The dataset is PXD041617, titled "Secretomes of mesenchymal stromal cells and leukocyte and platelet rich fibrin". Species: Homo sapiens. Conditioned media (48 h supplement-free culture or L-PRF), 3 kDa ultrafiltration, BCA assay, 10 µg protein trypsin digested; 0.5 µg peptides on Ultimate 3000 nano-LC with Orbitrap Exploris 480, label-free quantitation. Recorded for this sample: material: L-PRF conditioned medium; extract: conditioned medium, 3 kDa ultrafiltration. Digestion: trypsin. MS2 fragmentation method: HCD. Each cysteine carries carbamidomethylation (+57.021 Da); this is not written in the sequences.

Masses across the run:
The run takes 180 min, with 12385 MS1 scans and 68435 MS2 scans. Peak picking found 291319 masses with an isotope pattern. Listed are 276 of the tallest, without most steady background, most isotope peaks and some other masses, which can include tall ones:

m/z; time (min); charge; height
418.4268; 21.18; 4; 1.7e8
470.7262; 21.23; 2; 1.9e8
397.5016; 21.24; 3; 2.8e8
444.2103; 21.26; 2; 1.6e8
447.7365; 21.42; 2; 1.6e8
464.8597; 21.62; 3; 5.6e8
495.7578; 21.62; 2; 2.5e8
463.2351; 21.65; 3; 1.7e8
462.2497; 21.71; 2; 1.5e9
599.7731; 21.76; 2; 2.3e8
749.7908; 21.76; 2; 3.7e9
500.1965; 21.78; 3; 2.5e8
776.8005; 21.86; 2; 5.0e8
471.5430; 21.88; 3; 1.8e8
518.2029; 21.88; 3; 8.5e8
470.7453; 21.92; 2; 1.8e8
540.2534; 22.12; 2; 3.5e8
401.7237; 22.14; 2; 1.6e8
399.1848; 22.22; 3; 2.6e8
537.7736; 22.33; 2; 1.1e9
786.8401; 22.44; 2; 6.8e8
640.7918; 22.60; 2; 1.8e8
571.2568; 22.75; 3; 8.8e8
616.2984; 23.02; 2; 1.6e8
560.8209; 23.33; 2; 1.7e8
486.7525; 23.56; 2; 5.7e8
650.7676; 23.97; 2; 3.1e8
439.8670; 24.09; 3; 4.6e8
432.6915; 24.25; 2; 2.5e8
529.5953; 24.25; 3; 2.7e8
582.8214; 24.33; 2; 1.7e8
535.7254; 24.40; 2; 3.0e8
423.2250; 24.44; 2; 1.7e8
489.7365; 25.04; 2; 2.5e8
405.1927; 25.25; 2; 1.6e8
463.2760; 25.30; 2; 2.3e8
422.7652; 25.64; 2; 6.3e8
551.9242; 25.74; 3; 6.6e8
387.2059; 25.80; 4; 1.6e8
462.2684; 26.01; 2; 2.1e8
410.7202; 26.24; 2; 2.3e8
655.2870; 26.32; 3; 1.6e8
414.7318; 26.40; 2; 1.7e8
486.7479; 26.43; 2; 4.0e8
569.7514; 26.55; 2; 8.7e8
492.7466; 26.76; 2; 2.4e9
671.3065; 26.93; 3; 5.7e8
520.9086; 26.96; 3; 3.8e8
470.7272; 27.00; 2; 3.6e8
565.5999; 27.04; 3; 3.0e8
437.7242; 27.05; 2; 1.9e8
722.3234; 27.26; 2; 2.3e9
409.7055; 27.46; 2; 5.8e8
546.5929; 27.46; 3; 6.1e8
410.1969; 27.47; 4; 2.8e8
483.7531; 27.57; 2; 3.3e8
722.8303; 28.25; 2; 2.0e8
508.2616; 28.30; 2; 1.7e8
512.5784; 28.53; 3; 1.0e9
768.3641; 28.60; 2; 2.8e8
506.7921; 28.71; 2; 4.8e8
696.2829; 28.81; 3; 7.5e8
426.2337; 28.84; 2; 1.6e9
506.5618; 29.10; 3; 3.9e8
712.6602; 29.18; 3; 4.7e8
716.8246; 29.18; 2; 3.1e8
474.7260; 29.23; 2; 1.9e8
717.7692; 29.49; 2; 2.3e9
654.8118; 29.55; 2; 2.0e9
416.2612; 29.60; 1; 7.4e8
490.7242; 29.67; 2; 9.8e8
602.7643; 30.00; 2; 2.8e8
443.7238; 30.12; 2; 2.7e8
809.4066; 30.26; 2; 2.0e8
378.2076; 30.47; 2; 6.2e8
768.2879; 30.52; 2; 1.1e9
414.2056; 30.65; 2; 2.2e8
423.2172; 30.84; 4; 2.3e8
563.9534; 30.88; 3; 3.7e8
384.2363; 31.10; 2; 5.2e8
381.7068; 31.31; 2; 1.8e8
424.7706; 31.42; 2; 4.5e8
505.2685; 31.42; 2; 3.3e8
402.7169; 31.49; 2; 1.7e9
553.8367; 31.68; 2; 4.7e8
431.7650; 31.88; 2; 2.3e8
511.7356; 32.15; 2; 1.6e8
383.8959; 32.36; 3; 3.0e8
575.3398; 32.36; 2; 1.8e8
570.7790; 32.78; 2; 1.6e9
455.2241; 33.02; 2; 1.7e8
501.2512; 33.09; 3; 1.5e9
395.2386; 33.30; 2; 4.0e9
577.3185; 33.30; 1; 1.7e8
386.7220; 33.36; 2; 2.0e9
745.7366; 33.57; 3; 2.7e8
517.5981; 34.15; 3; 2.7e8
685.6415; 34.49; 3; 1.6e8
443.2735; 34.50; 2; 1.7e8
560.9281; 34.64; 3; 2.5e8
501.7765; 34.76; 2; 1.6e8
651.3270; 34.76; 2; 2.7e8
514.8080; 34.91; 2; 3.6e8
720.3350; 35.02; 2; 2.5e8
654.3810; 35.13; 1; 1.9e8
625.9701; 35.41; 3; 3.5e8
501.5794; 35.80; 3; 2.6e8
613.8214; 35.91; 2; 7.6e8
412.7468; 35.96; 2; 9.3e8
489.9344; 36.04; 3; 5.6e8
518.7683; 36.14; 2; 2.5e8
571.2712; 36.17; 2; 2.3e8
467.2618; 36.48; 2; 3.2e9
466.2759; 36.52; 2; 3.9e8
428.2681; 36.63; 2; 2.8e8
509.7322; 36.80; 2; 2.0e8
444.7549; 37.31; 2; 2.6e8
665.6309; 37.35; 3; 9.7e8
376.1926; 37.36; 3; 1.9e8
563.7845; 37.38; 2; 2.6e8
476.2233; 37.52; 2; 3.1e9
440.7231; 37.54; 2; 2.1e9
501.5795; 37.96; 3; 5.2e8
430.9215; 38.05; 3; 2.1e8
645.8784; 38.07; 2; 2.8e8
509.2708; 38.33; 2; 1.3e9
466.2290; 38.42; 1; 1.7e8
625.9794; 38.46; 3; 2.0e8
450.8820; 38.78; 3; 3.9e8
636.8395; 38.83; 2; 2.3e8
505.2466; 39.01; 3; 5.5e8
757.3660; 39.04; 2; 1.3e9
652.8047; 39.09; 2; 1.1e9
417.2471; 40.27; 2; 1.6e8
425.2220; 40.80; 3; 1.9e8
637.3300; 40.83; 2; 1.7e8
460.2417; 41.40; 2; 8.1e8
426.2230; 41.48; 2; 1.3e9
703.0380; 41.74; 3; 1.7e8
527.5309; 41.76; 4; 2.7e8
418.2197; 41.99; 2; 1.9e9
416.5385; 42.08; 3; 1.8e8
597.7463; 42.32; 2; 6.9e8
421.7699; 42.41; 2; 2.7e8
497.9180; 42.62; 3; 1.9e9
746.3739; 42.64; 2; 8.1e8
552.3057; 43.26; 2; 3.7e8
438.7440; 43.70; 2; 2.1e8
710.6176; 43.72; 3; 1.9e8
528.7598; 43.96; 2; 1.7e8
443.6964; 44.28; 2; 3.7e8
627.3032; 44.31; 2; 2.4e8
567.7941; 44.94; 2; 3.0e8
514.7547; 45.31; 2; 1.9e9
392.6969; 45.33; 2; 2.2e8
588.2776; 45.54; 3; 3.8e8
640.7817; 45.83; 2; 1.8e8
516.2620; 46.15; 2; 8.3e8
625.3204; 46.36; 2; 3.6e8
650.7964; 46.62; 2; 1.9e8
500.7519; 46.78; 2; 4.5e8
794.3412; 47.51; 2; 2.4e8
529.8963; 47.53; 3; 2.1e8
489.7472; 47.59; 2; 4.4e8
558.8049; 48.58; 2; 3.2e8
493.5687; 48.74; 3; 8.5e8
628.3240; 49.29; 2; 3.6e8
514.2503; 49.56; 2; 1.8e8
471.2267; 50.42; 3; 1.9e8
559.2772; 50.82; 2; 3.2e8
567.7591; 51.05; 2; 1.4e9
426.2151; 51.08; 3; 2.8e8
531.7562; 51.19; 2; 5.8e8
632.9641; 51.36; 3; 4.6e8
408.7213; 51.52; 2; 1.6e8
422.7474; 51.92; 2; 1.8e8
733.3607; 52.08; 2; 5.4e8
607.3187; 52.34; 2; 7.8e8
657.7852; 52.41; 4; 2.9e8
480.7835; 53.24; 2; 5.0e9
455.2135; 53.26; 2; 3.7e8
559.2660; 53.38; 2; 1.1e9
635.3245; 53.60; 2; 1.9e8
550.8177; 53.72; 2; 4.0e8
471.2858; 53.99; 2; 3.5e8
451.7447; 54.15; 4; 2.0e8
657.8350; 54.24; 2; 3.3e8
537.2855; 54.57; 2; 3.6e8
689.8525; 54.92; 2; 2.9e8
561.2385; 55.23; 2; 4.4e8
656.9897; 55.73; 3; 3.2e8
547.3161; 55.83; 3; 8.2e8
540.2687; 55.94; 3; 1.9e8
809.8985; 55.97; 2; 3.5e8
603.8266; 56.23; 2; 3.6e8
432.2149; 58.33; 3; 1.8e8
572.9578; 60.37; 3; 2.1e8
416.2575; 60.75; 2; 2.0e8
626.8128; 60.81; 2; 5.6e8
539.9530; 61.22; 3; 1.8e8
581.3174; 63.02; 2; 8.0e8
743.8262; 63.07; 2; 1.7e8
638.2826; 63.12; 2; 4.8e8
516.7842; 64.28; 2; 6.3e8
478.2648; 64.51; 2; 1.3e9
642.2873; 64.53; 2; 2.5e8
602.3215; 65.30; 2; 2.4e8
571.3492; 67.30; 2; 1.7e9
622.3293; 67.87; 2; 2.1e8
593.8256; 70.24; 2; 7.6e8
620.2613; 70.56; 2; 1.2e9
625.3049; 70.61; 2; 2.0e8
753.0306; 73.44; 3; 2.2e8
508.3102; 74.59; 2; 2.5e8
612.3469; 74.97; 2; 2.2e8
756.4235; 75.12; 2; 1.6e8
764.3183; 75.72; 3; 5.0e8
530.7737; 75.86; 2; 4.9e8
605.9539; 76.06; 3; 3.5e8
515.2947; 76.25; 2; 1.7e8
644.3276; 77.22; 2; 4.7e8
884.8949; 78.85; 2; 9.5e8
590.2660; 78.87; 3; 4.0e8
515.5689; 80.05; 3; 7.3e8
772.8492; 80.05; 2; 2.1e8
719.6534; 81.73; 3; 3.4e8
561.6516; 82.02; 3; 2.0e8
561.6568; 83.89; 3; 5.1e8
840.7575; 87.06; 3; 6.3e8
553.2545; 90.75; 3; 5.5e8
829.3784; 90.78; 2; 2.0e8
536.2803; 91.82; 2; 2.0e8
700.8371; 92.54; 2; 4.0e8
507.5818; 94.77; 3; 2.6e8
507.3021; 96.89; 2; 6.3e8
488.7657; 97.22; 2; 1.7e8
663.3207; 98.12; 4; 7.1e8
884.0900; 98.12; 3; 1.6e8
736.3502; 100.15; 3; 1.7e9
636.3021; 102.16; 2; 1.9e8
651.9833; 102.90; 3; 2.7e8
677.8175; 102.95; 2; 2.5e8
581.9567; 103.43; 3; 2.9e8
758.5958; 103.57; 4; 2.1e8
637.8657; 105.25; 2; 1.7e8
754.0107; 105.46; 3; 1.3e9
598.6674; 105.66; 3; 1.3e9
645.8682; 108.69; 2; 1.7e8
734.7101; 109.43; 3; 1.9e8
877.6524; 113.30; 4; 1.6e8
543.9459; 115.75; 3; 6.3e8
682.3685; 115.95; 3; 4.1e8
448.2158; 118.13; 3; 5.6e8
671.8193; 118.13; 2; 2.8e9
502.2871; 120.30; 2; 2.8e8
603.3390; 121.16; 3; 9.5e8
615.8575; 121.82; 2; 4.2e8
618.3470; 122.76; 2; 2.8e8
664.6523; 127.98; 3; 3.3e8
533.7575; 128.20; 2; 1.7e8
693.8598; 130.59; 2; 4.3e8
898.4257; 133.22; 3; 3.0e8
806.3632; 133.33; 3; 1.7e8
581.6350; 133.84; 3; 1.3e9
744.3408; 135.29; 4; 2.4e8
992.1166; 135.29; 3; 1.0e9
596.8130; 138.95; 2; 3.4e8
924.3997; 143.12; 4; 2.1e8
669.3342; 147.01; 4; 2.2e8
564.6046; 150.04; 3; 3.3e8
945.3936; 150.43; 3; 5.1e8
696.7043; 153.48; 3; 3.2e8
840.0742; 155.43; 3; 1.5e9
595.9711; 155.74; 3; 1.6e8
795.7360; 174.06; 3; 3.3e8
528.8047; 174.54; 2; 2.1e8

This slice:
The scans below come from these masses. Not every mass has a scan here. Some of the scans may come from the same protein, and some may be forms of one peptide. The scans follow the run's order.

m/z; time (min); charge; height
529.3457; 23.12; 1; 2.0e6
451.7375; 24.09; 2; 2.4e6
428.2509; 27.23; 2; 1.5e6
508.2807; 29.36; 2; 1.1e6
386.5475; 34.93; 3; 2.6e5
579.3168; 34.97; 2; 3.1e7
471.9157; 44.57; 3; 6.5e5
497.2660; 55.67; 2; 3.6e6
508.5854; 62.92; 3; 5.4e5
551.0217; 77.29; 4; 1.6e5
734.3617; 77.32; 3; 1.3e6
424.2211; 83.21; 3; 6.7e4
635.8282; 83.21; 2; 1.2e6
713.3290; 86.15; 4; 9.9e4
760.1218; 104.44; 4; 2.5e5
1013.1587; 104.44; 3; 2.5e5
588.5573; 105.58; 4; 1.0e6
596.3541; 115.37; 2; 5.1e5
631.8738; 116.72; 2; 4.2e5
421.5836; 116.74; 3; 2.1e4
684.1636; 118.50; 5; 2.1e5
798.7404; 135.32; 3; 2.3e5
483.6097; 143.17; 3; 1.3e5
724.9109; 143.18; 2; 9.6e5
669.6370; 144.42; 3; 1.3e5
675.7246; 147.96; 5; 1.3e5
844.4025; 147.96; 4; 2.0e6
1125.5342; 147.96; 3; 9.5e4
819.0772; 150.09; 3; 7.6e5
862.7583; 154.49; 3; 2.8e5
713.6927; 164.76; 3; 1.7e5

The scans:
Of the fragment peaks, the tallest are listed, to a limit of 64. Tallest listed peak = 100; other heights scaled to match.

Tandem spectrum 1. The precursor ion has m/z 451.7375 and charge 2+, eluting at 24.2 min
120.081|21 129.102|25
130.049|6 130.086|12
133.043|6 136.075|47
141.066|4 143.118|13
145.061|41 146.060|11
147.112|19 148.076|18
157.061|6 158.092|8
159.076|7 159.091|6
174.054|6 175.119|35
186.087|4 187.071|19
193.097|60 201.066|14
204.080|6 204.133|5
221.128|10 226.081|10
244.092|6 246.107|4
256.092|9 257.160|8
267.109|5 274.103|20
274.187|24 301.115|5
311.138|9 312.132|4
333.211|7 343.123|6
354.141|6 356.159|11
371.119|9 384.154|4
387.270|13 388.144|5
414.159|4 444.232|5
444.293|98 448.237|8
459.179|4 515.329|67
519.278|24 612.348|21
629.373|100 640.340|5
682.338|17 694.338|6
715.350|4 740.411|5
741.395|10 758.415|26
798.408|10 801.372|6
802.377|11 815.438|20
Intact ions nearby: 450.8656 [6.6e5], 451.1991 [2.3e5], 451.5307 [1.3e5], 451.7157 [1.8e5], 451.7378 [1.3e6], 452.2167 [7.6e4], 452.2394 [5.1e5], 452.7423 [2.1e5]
Putative peptide: SGENAGLVR
Estimated confidence: 99%
Peak identities: 145.061: b2; 158.092: y1-17; 159.076: int. GE-28; 175.119: y1; 186.087: int. NA; 187.071: int. GE; 226.081: int. EN-18; 244.092: int. EN; 246.107: a3; 256.092: b3-18; 257.160: y2-17; 274.103: b3; 274.187: y2; 301.115: int. GEN; 371.119: b4-17; 387.270: y3; 388.144: b4; 444.293: y4; 459.179: b5; 515.329: y5; 612.348: y6-17; 629.373: y6; 740.411: y7-18; 741.395: y7-17; 758.415: y7; 798.408: y8-17; 815.438: y8

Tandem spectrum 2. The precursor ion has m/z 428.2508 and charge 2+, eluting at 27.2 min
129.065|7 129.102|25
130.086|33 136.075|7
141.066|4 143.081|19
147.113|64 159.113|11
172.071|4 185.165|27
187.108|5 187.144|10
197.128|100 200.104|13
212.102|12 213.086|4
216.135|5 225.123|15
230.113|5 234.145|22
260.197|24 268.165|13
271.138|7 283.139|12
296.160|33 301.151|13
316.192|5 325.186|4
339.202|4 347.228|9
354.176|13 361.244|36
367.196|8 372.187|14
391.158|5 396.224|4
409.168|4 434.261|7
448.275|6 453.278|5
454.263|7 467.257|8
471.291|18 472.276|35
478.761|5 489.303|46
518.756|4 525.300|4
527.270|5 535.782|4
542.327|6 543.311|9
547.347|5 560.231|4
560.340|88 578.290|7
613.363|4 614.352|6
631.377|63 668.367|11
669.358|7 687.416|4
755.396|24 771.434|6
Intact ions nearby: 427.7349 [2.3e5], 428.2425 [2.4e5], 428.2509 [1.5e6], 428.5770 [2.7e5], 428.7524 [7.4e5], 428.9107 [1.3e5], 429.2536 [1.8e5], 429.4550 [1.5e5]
Putative peptide: (-18.01)-ELAAQTIK
Estimated confidence: 75%
Peak identities: 129.102: y1-18; 130.086: y1-17; 143.081: int. AA; 147.113: y1; 197.128: a2; 200.104: int. AQ; 212.102: int. QT-18; 225.123: b2; 230.113: int. QT; 260.197: y2; 268.165: a3; 271.138: int. AAQ; 283.139: int. AQT-18; 296.160: b3; 301.151: int. AQT; 316.192: y6^2+; 339.202: a4; 361.244: y3; 367.196: b4; 372.187: int. AAQT; 471.291: y4-18; 472.276: y4-17; 489.303: y4; 542.327: y5-18; 543.311: y5-17; 560.340: y5; 578.290: b6-18; 613.363: y6-18; 614.352: y6-17; 631.377: y6

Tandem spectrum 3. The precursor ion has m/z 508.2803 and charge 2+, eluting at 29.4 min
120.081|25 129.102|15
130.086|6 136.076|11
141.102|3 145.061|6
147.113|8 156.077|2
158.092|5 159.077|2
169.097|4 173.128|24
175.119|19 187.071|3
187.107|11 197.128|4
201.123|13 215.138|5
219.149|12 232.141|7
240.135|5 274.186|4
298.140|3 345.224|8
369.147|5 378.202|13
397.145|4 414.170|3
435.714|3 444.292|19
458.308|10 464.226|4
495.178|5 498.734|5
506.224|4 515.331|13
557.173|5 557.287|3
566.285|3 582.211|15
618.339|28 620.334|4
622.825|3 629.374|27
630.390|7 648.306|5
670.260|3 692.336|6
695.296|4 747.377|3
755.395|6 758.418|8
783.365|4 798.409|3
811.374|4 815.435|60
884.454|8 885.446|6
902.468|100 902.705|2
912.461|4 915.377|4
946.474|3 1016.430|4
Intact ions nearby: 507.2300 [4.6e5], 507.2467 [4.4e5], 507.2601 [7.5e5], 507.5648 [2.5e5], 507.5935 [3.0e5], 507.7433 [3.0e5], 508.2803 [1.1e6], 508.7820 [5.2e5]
Against scan 1, this peptide measures about 113.09 Da heavier. Recurring here: scan 1's y1, y2, y4, y5, y6, y7 and y8.
Putative peptide: ISGENAGLVR
Estimated confidence: 99%
Peak identities: 145.061: int. SG; 158.092: y1-17; 159.077: int. GE-28; 173.128: a2; 175.119: y1; 187.071: int. GE; 201.123: b2; 240.135: b3-18; 274.186: y2; 444.292: y4; 515.331: y5; 629.374: y6; 758.418: y7; 798.409: y8-17; 815.435: y8; 884.454: y9-18; 885.446: y9-17; 902.468: y9

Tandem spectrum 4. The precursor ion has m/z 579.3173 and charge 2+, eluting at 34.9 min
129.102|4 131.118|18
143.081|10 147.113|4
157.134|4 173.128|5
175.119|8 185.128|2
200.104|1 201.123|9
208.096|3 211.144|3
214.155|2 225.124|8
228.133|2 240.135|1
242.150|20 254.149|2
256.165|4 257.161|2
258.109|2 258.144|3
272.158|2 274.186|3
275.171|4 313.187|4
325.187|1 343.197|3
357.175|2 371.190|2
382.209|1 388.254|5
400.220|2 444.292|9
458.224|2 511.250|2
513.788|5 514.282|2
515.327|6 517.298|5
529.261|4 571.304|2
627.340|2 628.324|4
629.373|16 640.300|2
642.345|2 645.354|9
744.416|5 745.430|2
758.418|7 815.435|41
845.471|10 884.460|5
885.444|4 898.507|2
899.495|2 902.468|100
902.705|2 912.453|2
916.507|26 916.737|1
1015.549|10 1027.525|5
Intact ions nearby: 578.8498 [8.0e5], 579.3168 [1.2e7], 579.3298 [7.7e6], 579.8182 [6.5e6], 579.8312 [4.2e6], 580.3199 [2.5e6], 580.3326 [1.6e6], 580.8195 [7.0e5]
Against scan 3, the neutral mass is about 142.07 Da heavier. Shared peaks include that scan's y1, y2, y4, y5, y6, y7, y8 and y9. Moved by the same mass: scan 3's b2 to 343.197 (b4 here).
Putative peptide: AAISGENAGLVR
Estimated confidence: 99%
Peak identities: 143.081: b2; 157.134: int. AI-28; 173.128: int. IS-28; 175.119: y1; 185.128: int. AI; 201.123: int. IS; 240.135: int. ISG-18; 254.149: int. AIS-18; 256.165: b3; 257.161: y2-17; 258.144: int. ISG; 272.158: int. AIS; 274.186: y2; 325.187: b4-18; 343.197: b4; 382.209: b5-18; 400.220: b5; 444.292: y4; 511.250: b6-18; 515.327: y5; 529.261: b6; 629.373: y6; 758.418: y7; 815.435: y8; 885.444: y9-17; 902.468: y9; 1015.549: y10
Likely also present: LQATVQELQK, 2+, precursor 579.33. Ions: 147.113: y1; 242.150: b2; 275.171: y2; 313.187: b3; 388.254: y3; 517.298: y4; 645.354: y5; 845.471: y7; 916.507: y8

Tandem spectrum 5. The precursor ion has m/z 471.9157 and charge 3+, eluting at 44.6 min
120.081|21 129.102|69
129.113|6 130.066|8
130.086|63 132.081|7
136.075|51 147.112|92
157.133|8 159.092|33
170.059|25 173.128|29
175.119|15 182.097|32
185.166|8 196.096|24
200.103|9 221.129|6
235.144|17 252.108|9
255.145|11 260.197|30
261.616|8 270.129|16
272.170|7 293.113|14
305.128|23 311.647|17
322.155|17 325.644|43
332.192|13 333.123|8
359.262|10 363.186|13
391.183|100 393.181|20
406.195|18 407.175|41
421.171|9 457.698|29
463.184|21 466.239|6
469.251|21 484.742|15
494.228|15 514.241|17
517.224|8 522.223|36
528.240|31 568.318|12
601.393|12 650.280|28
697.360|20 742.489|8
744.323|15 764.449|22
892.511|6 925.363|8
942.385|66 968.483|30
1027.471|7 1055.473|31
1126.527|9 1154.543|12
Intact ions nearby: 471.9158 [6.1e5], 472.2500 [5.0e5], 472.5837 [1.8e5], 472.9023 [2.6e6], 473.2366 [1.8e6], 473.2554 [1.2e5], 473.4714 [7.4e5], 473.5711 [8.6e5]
Putative peptide: RN(-17.03)HMQYEIVIK
Estimated confidence: 70%
Peak identities: 129.102: y1-18; 129.113: a1; 130.086: y1-17; 136.075: Y immonium; 147.112: y1; 196.096: b3^2+; 260.197: y2; 261.616: b4^2+; 293.113: int. YE; 325.644: b5^2+; 359.262: y3; 363.186: a3; 391.183: b3; 406.195: int. YEI; 407.175: b6^2+; 421.171: int. QYE; 463.184: b7-17^2+; 466.239: parent-17^3+; 494.228: a4; 522.223: b4; 528.240: b8^2+; 601.393: y5; 650.280: b5; 764.449: y6; 892.511: y7; 925.363: b7-17; 942.385: b7; 1027.471: a8; 1055.473: b8; 1154.543: b9

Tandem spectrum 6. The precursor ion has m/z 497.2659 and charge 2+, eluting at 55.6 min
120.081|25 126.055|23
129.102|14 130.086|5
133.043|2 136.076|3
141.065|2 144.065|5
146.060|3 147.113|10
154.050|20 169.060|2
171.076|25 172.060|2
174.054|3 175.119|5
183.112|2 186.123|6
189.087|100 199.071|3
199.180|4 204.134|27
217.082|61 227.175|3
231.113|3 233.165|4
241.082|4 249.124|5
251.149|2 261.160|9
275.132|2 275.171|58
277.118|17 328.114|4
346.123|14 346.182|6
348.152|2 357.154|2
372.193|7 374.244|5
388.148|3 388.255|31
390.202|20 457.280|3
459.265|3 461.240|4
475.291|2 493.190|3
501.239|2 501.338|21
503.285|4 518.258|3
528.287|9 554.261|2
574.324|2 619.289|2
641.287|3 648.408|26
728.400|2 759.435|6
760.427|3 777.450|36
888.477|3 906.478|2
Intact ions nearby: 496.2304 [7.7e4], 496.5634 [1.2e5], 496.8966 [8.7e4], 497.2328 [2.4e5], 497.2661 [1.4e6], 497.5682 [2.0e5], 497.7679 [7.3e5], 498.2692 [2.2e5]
Putative peptide: SEEFLIAGK
Estimated confidence: 99%
Peak identities: 120.081: F immonium; 129.102: y1-18; 130.086: y1-17; 147.113: y1; 186.123: y2-18; 189.087: a2; 199.071: b2-18; 199.180: int. LI-28; 204.134: y2; 217.082: b2; 227.175: int. LI; 233.165: int. FL-28; 249.124: int. EF-28; 261.160: int. FL; 275.171: y3; 277.118: int. EF; 328.114: b3-18; 346.123: b3; 372.193: int. EFL-18; 374.244: int. FLI; 388.255: y4; 390.202: int. EFL; 493.190: b4; 501.338: y5; 503.285: int. EFLI; 648.408: y6; 759.435: y7-18; 760.427: y7-17; 777.450: y7; 888.477: y8-18

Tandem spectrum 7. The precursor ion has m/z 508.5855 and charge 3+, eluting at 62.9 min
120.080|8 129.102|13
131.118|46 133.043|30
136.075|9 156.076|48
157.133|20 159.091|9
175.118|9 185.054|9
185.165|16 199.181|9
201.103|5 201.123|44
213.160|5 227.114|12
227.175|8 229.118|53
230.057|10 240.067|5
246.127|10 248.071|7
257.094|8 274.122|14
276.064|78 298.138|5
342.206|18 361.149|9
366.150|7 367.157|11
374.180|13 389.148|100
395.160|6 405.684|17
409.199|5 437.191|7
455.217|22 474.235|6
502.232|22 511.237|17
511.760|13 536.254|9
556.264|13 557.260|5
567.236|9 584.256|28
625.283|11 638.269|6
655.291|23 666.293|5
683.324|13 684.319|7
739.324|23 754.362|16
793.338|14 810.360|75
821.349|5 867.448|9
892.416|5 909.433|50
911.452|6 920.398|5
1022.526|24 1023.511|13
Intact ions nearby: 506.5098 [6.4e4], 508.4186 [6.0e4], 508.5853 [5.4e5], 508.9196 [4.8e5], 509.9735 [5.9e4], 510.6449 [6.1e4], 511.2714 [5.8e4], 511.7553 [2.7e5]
Putative peptide: ICDLLVANNHFAH
Estimated confidence: 99%
Peak identities: 120.080: F immonium; 133.043: C(cam) immonium; 156.076: y1; 185.165: int. LV-28; 199.181: int. LL-28; 201.123: int. DL-28; 213.160: int. LV; 227.114: y2; 227.175: int. LL; 229.118: int. DL; 246.127: a2; 248.071: int. CD-28; 274.122: b2; 276.064: int. CD; 361.149: a3; 366.150: int. NNH; 374.180: y3; 389.148: b3; 405.684: y7^2+; 437.191: int. ANNH; 455.217: y8^2+; 474.235: a4; 502.232: b4; 511.237: y4; 511.760: y9^2+; 625.283: y5; 739.324: y6; 793.338: y7-17; 810.360: y7; 909.433: y8

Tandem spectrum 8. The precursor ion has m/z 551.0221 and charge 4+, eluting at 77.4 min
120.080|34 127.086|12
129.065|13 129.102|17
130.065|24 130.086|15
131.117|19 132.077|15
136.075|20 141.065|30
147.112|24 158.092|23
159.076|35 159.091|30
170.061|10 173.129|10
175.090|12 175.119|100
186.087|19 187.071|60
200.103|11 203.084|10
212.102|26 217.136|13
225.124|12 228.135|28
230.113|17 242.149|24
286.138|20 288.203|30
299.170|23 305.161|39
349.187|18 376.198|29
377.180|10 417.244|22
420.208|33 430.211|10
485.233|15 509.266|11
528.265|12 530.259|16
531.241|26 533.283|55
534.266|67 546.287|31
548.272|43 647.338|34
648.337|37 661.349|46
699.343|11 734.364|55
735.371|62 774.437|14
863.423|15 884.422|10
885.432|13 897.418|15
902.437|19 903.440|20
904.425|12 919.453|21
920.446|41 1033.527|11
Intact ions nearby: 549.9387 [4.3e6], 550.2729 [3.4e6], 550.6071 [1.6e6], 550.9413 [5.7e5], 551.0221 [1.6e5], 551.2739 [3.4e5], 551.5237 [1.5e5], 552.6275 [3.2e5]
Putative peptide: LQSGTHCLWTDQLLQGSEK
Estimated confidence: 90%
Peak identities: 129.102: y1-18; 130.086: y1-17; 147.112: y1; 159.091: W immonium; 225.124: b2-17; 242.149: b2; 420.208: y4; 509.266: y9^2+; 530.259: y5-18; 531.241: y5-17; 548.272: y5; 661.349: y6; 734.364: parent^3+; 774.437: y7; 897.418: b8

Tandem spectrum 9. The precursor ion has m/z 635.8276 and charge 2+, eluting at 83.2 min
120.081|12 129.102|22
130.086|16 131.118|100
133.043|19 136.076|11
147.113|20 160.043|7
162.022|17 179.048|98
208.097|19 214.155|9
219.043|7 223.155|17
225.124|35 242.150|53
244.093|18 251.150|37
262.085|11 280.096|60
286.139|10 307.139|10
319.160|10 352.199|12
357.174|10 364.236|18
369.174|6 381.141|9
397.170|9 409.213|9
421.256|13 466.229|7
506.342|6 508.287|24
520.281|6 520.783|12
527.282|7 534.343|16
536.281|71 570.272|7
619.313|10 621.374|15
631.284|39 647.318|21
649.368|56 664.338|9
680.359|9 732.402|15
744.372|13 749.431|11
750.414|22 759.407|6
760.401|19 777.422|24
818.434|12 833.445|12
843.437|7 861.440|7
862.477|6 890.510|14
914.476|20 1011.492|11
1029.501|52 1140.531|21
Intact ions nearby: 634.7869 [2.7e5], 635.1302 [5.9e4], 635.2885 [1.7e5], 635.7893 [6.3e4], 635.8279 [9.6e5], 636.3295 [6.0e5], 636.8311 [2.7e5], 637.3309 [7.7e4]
Putative peptide: LQDGLLHITTC
Estimated confidence: 99%
Peak identities: 133.043: C(cam) immonium; 179.048: y1; 214.155: a2; 223.155: int. LH-28; 225.124: b2-17; 242.150: b2; 244.093: int. QD; 251.150: int. LH; 262.085: y2-18; 280.096: y2; 286.139: int. DGL; 307.139: y5-18^2+; 352.199: int. HIT; 357.174: b3; 364.236: int. LLH; 381.141: y3; 397.170: b4-17; 421.256: int. GLLH; 527.282: b5; 570.272: y10-18^2+; 631.284: y5; 744.372: y6; 749.431: a7; 759.407: b7-18; 760.401: b7-17; 777.422: b7; 890.510: b8; 914.476: y8; 1011.492: y9-18; 1029.501: y9; 1140.531: y10-17

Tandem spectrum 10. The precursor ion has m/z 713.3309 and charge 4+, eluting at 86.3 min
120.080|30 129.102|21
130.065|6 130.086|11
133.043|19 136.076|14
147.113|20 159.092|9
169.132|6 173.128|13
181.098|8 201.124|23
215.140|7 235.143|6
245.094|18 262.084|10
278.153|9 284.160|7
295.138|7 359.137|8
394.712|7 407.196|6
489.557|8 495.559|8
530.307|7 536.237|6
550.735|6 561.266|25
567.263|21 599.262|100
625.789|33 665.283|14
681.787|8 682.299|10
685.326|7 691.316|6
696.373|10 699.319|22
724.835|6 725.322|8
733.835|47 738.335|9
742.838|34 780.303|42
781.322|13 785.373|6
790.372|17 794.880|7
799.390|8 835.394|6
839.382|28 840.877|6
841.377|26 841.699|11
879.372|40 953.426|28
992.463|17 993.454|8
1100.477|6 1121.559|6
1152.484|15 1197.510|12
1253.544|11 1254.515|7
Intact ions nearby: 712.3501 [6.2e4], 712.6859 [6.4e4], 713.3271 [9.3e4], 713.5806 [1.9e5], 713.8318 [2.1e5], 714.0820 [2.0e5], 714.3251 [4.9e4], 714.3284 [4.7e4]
Putative peptide: KADVQAHGEGQEFSITCLVDEEEMK
Estimated confidence: 99%
Peak identities: 120.080: F immonium; 129.102: y1-18; 130.086: y1-17; 133.043: C(cam) immonium; 147.113: y1; 173.128: int. SI-28; 201.124: int. SI; 215.140: int. IT; 262.084: int. TC; 278.153: y2; 407.196: y3; 495.559: b14^3+; 536.237: y4; 561.266: b11^2+; 625.789: b12^2+; 665.283: y5; 699.319: b13^2+; 733.835: b14-18^2+; 742.838: b14^2+; 780.303: y6; 790.372: b8-17; 799.390: b15^2+; 879.372: y7; 992.463: y8; 1152.484: y9; 1253.544: y10

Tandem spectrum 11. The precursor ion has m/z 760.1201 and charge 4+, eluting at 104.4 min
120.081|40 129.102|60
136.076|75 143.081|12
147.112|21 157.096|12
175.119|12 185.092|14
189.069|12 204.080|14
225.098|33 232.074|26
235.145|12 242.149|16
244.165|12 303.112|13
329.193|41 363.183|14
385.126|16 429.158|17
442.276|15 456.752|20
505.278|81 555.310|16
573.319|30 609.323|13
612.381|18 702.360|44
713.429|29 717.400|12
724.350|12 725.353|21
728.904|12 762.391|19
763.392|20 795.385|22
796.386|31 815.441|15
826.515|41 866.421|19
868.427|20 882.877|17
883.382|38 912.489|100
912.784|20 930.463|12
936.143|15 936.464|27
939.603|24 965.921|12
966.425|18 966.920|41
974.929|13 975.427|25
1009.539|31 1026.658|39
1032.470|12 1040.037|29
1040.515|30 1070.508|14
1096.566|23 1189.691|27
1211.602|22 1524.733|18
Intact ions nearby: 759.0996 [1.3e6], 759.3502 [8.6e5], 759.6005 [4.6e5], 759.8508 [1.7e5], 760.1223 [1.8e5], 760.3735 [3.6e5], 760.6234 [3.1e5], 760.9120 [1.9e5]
Putative peptide: (+43.01)-GMADQDGLKPTIDKPSEDSPPLEMLGPR
Estimated confidence: 85%
Peak identities: 175.119: y1; 204.080: a2; 232.074: b2; 303.112: b3; 329.193: y3; 429.158: int. PSED; 442.276: y4; 456.752: y8^2+; 505.278: y9^2+; 555.310: int. PTIDK; 573.319: y5; 702.360: y6; 815.441: y7; 912.489: y8; 936.143: y26^3+; 1009.539: y9; 1040.037: y19^2+; 1096.566: y10; 1211.602: y11; 1524.733: y14

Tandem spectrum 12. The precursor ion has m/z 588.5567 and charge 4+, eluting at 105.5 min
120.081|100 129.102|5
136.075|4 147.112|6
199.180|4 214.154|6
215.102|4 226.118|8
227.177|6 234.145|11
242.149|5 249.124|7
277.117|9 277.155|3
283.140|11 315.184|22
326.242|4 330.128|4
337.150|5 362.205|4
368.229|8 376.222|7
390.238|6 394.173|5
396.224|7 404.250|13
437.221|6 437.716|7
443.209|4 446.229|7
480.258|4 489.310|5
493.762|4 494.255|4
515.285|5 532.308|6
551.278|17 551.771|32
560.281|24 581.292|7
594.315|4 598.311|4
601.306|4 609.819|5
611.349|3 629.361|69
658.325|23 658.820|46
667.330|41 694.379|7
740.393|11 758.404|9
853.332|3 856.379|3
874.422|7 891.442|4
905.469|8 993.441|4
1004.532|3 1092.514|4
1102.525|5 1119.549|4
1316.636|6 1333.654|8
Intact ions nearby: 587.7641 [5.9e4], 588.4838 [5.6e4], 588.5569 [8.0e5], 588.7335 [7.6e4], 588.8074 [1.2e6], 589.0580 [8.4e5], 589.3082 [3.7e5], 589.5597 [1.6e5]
Putative peptide: QLVHHFEIDVDIFEPQGISK
Estimated confidence: 99%
Peak identities: 120.081: F immonium; 129.102: y1-18; 147.112: y1; 214.154: a2; 215.102: int. DV; 226.118: int. PQ; 234.145: y2; 242.149: b2; 249.124: int. FE-28; 277.117: int. FE; 283.140: int. PQG; 315.184: y6^2+; 330.128: int. DVD; 396.224: int. PQGI; 404.250: y4; 437.221: b7-18^2+; 437.716: b7-17^2+; 446.229: b7^2+; 493.762: b8-18^2+; 494.255: b8-17^2+; 515.285: y5-17; 532.308: y5; 551.278: b9-18^2+; 551.771: b9-17^2+; 560.281: b9^2+; 598.311: b5-17; 601.306: b10-17^2+; 609.819: b10^2+; 611.349: y6-18; 629.361: y6; 658.325: b11-18^2+; 658.820: b11-17^2+; 667.330: b11^2+; 740.393: y7-18; 758.404: y7; 874.422: b7-17; 891.442: b7; 905.469: y8; 1004.532: b8; 1102.525: b9-17; 1119.549: b9; 1316.636: b11-17; 1333.654: b11

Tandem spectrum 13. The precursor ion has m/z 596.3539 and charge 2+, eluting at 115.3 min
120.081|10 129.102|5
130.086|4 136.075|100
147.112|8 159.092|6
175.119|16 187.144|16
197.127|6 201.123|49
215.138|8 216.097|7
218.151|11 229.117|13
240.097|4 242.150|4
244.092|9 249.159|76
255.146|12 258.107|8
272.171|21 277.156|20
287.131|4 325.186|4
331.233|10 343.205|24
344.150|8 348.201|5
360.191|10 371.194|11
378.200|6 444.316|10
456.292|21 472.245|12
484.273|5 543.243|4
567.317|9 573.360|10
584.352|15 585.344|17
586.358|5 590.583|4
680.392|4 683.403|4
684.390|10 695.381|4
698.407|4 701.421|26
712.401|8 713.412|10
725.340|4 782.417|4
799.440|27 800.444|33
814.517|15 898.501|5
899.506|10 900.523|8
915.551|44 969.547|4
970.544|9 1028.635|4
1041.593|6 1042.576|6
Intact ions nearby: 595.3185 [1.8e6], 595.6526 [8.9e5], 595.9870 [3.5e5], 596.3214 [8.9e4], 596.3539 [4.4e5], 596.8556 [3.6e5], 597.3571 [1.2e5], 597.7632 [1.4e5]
Putative peptide: YLTIQELLAK
Estimated confidence: 99%
Peak identities: 129.102: y1-18; 130.086: y1-17; 136.075: Y immonium; 147.112: y1; 187.144: int. LT-28; 197.127: int. LT-18; 201.123: y2-17; 215.138: int. LT; 218.151: y2; 240.097: int. QE-18; 242.150: int. IQ; 249.159: a2; 258.107: int. QE; 277.156: b2; 331.233: y3; 360.191: b3-18; 371.194: int. IQE; 378.200: b3; 444.316: y4; 484.273: int. IQEL; 573.360: y5; 683.403: y6-18; 684.390: y6-17; 701.421: y6; 814.517: y7; 915.551: y8; 1028.635: y9

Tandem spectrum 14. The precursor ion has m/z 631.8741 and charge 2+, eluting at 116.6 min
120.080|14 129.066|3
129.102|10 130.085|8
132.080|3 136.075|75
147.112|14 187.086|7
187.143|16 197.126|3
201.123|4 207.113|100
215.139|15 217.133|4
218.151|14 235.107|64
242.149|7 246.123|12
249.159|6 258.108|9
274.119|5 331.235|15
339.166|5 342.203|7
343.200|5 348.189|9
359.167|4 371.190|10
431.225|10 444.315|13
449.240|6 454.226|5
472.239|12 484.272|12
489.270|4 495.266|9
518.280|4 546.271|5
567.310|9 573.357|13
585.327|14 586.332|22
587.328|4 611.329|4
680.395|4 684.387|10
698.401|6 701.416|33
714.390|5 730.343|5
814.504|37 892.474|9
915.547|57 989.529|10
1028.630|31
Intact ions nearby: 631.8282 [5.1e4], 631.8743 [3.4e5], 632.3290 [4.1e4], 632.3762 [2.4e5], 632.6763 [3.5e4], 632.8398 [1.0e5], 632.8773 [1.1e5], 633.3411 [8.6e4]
Against scan 13, the neutral mass is about 71.04 Da heavier. The peaks in common include scan 13's y2, y3, y4, y5, y6, y7, y8 and y9. Moved by the same mass: that scan's b2 to 348.189 (b3 here), b3 to 449.240 (b4 here).
Putative peptide: AYLTIQELLAK
Estimated confidence: 99%
Peak identities: 129.102: y1-18; 130.085: y1-17; 136.075: Y immonium; 147.112: y1; 187.143: int. LT-28; 197.126: int. LT-18; 201.123: y2-17; 207.113: a2; 215.139: int. LT; 218.151: y2; 235.107: b2; 242.149: int. IQ; 258.108: int. QE; 331.235: y3; 342.203: y6-18^2+; 348.189: b3; 371.190: int. IQE; 431.225: b4-18; 444.315: y4; 449.240: b4; 472.239: int. TIQE; 484.272: int. IQEL; 573.357: y5; 684.387: y6-17; 701.416: y6; 814.504: y7; 915.547: y8; 1028.630: y9

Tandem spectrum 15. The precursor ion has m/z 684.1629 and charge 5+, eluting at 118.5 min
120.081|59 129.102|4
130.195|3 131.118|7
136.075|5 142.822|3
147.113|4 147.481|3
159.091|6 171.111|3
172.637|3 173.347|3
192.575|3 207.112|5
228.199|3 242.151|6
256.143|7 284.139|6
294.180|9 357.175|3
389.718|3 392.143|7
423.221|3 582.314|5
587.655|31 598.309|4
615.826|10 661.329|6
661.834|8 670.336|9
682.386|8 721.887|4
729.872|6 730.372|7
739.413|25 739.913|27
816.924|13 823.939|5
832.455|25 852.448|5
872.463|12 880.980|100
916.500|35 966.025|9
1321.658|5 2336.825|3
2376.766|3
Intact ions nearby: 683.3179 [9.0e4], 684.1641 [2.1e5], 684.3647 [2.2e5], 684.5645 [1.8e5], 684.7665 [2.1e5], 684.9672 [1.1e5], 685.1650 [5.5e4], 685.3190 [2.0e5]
Putative peptide: LQDGLLHITTCSFVAPWNSLSLAQRRGFTK
Estimated confidence: 90%
Peak identities: 120.081: F immonium; 129.102: y1-18; 147.113: y1; 159.091: W immonium; 171.111: int. GL; 242.151: b2; 256.143: int. PW-28; 284.139: int. PW; 357.175: b3; 587.655: y15^3+; 661.329: b12-18^2+; 661.834: b12-17^2+; 670.336: b12^2+; 682.386: y12^2+; 739.413: y13^2+; 739.913: y13^2+ iso1; 823.939: y14-17^2+; 832.455: y14^2+; 872.463: y15-17^2+; 880.980: y15^2+; 916.500: y16^2+; 966.025: y17^2+; 1321.658: b12-18

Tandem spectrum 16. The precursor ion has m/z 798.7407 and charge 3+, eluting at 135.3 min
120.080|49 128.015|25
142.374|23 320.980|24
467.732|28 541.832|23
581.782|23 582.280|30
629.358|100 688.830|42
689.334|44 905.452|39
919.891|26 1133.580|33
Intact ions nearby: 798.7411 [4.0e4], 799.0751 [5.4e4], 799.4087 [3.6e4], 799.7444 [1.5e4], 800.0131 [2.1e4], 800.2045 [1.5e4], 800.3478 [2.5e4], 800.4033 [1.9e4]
Putative peptide: not identified

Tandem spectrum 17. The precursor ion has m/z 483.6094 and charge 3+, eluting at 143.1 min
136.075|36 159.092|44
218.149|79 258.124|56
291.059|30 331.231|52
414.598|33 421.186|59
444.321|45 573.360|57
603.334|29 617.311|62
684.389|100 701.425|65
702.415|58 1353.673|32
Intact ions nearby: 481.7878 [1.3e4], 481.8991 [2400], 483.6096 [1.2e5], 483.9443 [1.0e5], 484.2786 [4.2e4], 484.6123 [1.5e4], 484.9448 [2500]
Compared with scan 14, this peptide measures about 186.07 Da heavier. The peaks in common include that scan's y2, y3, y4, y5 and y6. Moved by the same mass: that scan's b2 to 421.186 (b3 here).
Putative peptide: WAYLTIQELLAK
Estimated confidence: 99%
Peak identities: 136.075: Y immonium; 159.092: W immonium; 218.149: y2; 258.124: b2; 331.231: y3; 421.186: b3; 444.321: y4; 573.360: y5; 617.311: b5-18; 684.389: y6-17; 701.425: y6

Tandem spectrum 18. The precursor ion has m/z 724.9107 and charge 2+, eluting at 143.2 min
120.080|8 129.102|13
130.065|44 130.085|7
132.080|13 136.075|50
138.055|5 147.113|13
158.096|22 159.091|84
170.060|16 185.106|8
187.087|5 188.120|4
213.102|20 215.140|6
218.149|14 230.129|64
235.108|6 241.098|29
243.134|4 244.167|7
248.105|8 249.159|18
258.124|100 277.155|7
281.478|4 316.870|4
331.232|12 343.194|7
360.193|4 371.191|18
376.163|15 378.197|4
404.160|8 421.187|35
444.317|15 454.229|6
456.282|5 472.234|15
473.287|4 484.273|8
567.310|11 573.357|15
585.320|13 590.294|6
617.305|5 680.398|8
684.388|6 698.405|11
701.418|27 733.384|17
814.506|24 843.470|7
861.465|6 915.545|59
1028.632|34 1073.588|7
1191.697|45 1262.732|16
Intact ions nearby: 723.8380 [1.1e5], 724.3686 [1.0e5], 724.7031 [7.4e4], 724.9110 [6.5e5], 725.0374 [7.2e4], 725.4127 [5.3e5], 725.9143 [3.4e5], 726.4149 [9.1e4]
Same neutral mass as scan 17, at another charge and at about the same time. Recurring here: scan 17's b2, b3, y2, y3, y4, y5 and y6.
Putative peptide: WAYLTIQELLAK
Estimated confidence: 99%
Peak identities: 129.102: y1-18; 130.085: y1-17; 136.075: Y immonium; 147.113: y1; 159.091: W immonium; 215.140: int. LT; 218.149: y2; 230.129: a2; 235.108: int. AY; 243.134: int. EL; 249.159: int. YL-28; 258.124: b2; 277.155: int. YL; 331.232: y3; 343.194: int. TIQ; 371.191: int. IQE; 421.187: b3; 444.317: y4; 456.282: int. LTIQ; 484.273: int. IQEL; 573.357: y5; 617.305: b5-18; 684.388: y6-17; 701.418: y6; 814.506: y7; 915.545: y8; 1028.632: y9; 1191.697: y10; 1262.732: y11

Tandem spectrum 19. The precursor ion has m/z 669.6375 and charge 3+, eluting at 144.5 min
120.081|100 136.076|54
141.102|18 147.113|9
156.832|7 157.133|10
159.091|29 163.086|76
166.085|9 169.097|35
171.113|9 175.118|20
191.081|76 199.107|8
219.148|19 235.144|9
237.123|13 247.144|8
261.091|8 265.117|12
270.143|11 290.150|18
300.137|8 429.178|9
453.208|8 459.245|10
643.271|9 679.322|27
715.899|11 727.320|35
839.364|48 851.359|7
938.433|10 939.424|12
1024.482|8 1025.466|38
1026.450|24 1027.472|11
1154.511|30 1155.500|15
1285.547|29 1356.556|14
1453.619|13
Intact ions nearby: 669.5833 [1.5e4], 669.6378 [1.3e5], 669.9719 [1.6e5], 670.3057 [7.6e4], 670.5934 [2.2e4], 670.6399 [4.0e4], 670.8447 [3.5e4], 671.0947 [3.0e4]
Putative peptide: (+43.01)-FVYTPAMESVCGYFHR
Estimated confidence: 90%
Peak identities: 120.081: F immonium; 136.076: Y immonium; 141.102: int. PA-28; 163.086: a1; 169.097: int. PA; 171.113: int. TP-28; 175.118: y1; 191.081: b1; 199.107: int. TP; 237.123: int. YT-28; 261.091: int. ME; 265.117: int. YT; 270.143: int. TPA; 290.150: b2; 300.137: int. PAM; 429.178: int. PAME; 453.208: b3; 459.245: y3; 643.271: y10^2+; 679.322: y5; 727.320: y12^2+; 839.364: y6; 938.433: y7; 1025.466: y8; 1154.511: y9; 1285.547: y10; 1356.556: y11; 1453.619: y12

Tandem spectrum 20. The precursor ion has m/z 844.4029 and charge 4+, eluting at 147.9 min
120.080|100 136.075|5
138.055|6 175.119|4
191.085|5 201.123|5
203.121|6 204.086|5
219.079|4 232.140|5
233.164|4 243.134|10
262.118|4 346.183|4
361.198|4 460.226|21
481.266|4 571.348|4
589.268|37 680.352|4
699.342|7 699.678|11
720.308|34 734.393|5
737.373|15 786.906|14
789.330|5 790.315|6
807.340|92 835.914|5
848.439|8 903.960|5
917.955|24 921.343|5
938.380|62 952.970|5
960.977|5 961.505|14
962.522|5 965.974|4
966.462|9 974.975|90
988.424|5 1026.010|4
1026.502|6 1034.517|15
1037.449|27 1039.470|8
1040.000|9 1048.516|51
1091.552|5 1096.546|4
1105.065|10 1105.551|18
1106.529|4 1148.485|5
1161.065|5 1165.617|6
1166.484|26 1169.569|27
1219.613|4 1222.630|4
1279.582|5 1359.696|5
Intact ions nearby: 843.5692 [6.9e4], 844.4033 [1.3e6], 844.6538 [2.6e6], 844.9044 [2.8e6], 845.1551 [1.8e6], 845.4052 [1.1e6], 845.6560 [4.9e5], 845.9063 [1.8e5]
Putative peptide: GRFPLYNLGFGHNVDFNFLEVMSMENNGR
Estimated confidence: 99%
Peak identities: 120.080: F immonium; 136.075: Y immonium; 175.119: y1; 191.085: int. MS-28; 219.079: int. MS; 232.140: y2; 243.134: int. LE; 262.118: int. FN; 346.183: y3; 361.198: b3; 460.226: y4; 481.266: b8^2+; 589.268: y5; 680.352: b12^2+; 699.342: b18^3+; 699.678: b18^3+ iso1; 720.308: y6; 734.393: b6; 737.373: b13^2+; 786.906: b14^2+; 789.330: y7-18; 790.315: y7-17; 807.340: y7; 835.914: b15-17^2+; 848.439: b7; 917.955: b16^2+; 938.380: y8; 965.974: b17-18^2+; 966.462: b17-17^2+; 974.975: b17^2+; 1037.449: y9; 1040.000: b18-17^2+; 1048.516: b18^2+; 1096.546: b19-17^2+; 1106.529: y28^3+; 1148.485: y10-18; 1161.065: b20-17^2+; 1165.617: b10; 1166.484: y10; 1169.569: b20^2+; 1222.630: b11; 1279.582: y11; 1359.696: b12

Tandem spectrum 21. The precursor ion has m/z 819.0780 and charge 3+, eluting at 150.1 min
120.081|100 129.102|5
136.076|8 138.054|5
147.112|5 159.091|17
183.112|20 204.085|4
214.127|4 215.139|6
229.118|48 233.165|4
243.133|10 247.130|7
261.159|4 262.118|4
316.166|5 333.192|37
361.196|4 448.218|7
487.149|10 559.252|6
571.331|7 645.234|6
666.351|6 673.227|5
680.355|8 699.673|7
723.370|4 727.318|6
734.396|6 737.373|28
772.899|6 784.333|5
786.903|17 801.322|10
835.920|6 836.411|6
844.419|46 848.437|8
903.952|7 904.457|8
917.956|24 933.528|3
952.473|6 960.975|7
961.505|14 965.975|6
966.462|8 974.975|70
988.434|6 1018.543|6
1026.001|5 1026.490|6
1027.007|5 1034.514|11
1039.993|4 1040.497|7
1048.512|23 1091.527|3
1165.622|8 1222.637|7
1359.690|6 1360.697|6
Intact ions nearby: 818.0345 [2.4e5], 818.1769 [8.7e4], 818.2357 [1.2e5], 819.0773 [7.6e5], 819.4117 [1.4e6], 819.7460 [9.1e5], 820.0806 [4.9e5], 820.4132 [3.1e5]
Compared with scan 20, this peptide measures about 919.37 Da lighter. Shared peaks include that scan's b11, b12, b12^2+, b13^2+, b14^2+, b16^2+, b17^2+ and b18^2+.
Putative peptide: GRFPLYNLGFGHNVDFNFLEV
Estimated confidence: 99%
Peak identities: 120.081: F immonium; 136.076: Y immonium; 214.127: b2; 215.139: int. LE-28; 229.118: y2-18; 233.165: int. FL-28; 243.133: int. LE; 247.130: y2; 261.159: int. FL; 262.118: int. FN; 361.196: b3; 448.218: int. YNLG; 571.331: b5; 680.355: b12^2+; 734.396: b6; 737.373: b13^2+; 786.903: b14^2+; 835.920: b15-17^2+; 844.419: b15^2+; 848.437: b7; 917.956: b16^2+; 965.975: b17-18^2+; 966.462: b17-17^2+; 974.975: b17^2+; 1018.543: b9; 1039.993: b18-17^2+; 1040.497: b18-17^2+ iso1; 1048.512: b18^2+; 1165.622: b10; 1222.637: b11; 1359.690: b12; 1360.697: b12 iso1

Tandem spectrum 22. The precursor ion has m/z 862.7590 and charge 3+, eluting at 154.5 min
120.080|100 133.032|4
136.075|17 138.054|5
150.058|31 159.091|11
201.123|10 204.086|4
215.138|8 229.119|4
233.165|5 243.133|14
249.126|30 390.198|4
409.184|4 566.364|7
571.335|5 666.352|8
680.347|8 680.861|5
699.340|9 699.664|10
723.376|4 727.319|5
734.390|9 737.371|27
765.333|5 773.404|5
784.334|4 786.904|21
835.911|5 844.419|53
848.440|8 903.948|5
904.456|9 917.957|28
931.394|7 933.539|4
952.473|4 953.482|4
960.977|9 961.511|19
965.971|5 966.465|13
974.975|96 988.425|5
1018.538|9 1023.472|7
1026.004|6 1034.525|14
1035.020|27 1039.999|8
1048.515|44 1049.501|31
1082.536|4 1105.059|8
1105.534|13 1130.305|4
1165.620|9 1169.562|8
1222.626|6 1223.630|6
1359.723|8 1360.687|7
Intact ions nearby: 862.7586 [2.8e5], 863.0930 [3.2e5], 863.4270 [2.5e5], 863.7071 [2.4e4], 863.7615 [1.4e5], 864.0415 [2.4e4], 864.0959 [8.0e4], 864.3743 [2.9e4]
Relative to scan 21, the neutral mass is about 131.04 Da heavier. The peaks in common include that scan's b11, b12^2+, b13^2+, b14^2+, b15^2+, b16^2+, b17^2+ and b18^2+.
Putative peptide: GRFPLYNLGFGHNVDFNFLEVM
Estimated confidence: 99%
Peak identities: 120.080: F immonium; 136.075: Y immonium; 150.058: y1; 201.123: int. EV-28; 215.138: int. LE-28; 229.119: int. EV; 243.133: int. LE; 249.126: y2; 409.184: int. FNF; 571.335: b5; 680.347: b12^2+; 734.390: b6; 737.371: b13^2+; 786.904: b14^2+; 835.911: b15-17^2+; 844.419: b15^2+; 848.440: b7; 917.957: b16^2+; 961.511: b8; 965.971: b17-18^2+; 966.465: b17-17^2+; 974.975: b17^2+; 1018.538: b9; 1039.999: b18-17^2+; 1048.515: b18^2+; 1105.059: b19^2+; 1165.620: b10; 1169.562: b20^2+; 1222.626: b11; 1223.630: b11 iso1; 1359.723: b12

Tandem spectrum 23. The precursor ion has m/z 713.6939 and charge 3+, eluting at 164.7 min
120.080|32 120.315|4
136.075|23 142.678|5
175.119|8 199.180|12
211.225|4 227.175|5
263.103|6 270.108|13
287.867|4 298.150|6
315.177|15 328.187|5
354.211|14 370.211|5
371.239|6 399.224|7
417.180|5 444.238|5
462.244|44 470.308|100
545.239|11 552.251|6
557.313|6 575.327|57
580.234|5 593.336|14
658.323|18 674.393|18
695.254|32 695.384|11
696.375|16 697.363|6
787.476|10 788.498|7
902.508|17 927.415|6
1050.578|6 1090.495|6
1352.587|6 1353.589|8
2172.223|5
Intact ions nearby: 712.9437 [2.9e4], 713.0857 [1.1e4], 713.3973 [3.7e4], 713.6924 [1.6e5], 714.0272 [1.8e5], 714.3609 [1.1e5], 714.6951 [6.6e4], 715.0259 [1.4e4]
Putative peptide: ILGDMQPGDYFDLVLFGT(-18.01)R
Estimated confidence: 90%
Peak identities: 120.080: F immonium; 136.075: Y immonium; 175.119: y1; 199.180: a2; 227.175: b2; 263.103: int. FD; 270.108: int. PGD; 298.150: y3-17; 315.177: y3; 328.187: int. DLV; 399.224: b4; 417.180: int. LGDM; 444.238: y4-18; 462.244: y4; 557.313: y5-18; 575.327: y5; 658.323: b6; 674.393: y6; 787.476: y7; 902.508: y8; 927.415: b9; 1090.495: b10; 1352.587: b12; 1353.589: b12 iso1

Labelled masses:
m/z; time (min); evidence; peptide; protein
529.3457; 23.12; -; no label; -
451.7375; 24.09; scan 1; SGENAGLVR; ITIH1
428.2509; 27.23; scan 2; (-18.01)-ELAAQTIK (uncertain); ITIH1, if the peptide is right
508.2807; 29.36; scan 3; ISGENAGLVR; ITIH1
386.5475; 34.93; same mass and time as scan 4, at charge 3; AAISGENAGLVR; ITIH1
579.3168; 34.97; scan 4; AAISGENAGLVR; ITIH1
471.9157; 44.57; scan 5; RN(-17.03)HMQYEIVIK (uncertain); ITIH1, if the peptide is right
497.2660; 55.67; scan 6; SEEFLIAGK; TIMP1
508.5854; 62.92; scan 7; ICDLLVANNHFAH; ITIH1
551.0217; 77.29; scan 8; LQSGTHCLWTDQLLQGSEK; TIMP1
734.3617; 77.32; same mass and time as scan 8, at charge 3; LQSGTHCLWTDQLLQGSEK; TIMP1
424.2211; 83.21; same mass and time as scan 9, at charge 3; LQDGLLHITTC; TIMP1
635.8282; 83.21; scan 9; LQDGLLHITTC; TIMP1
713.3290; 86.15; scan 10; KADVQAHGEGQEFSITCLVDEEEMK; ITIH1
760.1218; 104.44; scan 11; (+43.01)-GMADQDGLKPTIDKPSEDSPPLEMLGPR; ITIH1
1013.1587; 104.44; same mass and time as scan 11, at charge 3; (+43.01)-GMADQDGLKPTIDKPSEDSPPLEMLGPR; ITIH1
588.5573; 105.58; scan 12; QLVHHFEIDVDIFEPQGISK; ITIH1
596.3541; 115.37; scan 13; YLTIQELLAK; ITIH1
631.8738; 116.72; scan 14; AYLTIQELLAK; ITIH1
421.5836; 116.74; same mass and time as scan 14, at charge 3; AYLTIQELLAK; ITIH1
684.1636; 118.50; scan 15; LQDGLLHITTCSFVAPWNSLSLAQRRGFTK; TIMP1
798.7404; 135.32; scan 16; no label; -
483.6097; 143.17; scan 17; WAYLTIQELLAK; ITIH1
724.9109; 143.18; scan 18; WAYLTIQELLAK; ITIH1
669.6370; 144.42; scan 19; (+43.01)-FVYTPAMESVCGYFHR; TIMP1
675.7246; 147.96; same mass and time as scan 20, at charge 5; GRFPLYNLGFGHNVDFNFLEVMSMENNGR; ITIH1
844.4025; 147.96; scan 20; GRFPLYNLGFGHNVDFNFLEVMSMENNGR; ITIH1
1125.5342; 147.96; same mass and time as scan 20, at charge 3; GRFPLYNLGFGHNVDFNFLEVMSMENNGR; ITIH1
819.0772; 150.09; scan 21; GRFPLYNLGFGHNVDFNFLEV; ITIH1
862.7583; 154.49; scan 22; GRFPLYNLGFGHNVDFNFLEVM; ITIH1
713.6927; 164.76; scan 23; ILGDMQPGDYFDLVLFGT(-18.01)R; ITIH1

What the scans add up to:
- Scans 1, 3, 4, 7, 10, 11, 12, 13, 14, 17, 18, 20, 21, 22 and 23: 14 peptides of Inter-alpha-trypsin inhibitor heavy chain H1 (ITIH1, P19827). These scans cover residues 126-137, 185-204, 267-279, 318-336, 426-454, 524-548, 566-577 and 613-640 of its 911 residues. Scans 2 and 5 may belong here too.
- Scans 6, 8, 9, 15 and 19: 5 peptides of Metalloproteinase inhibitor 1 (TIMP1, P01033). These scans cover residues 83-98, 103-141 and 162-180 of its 207 residues.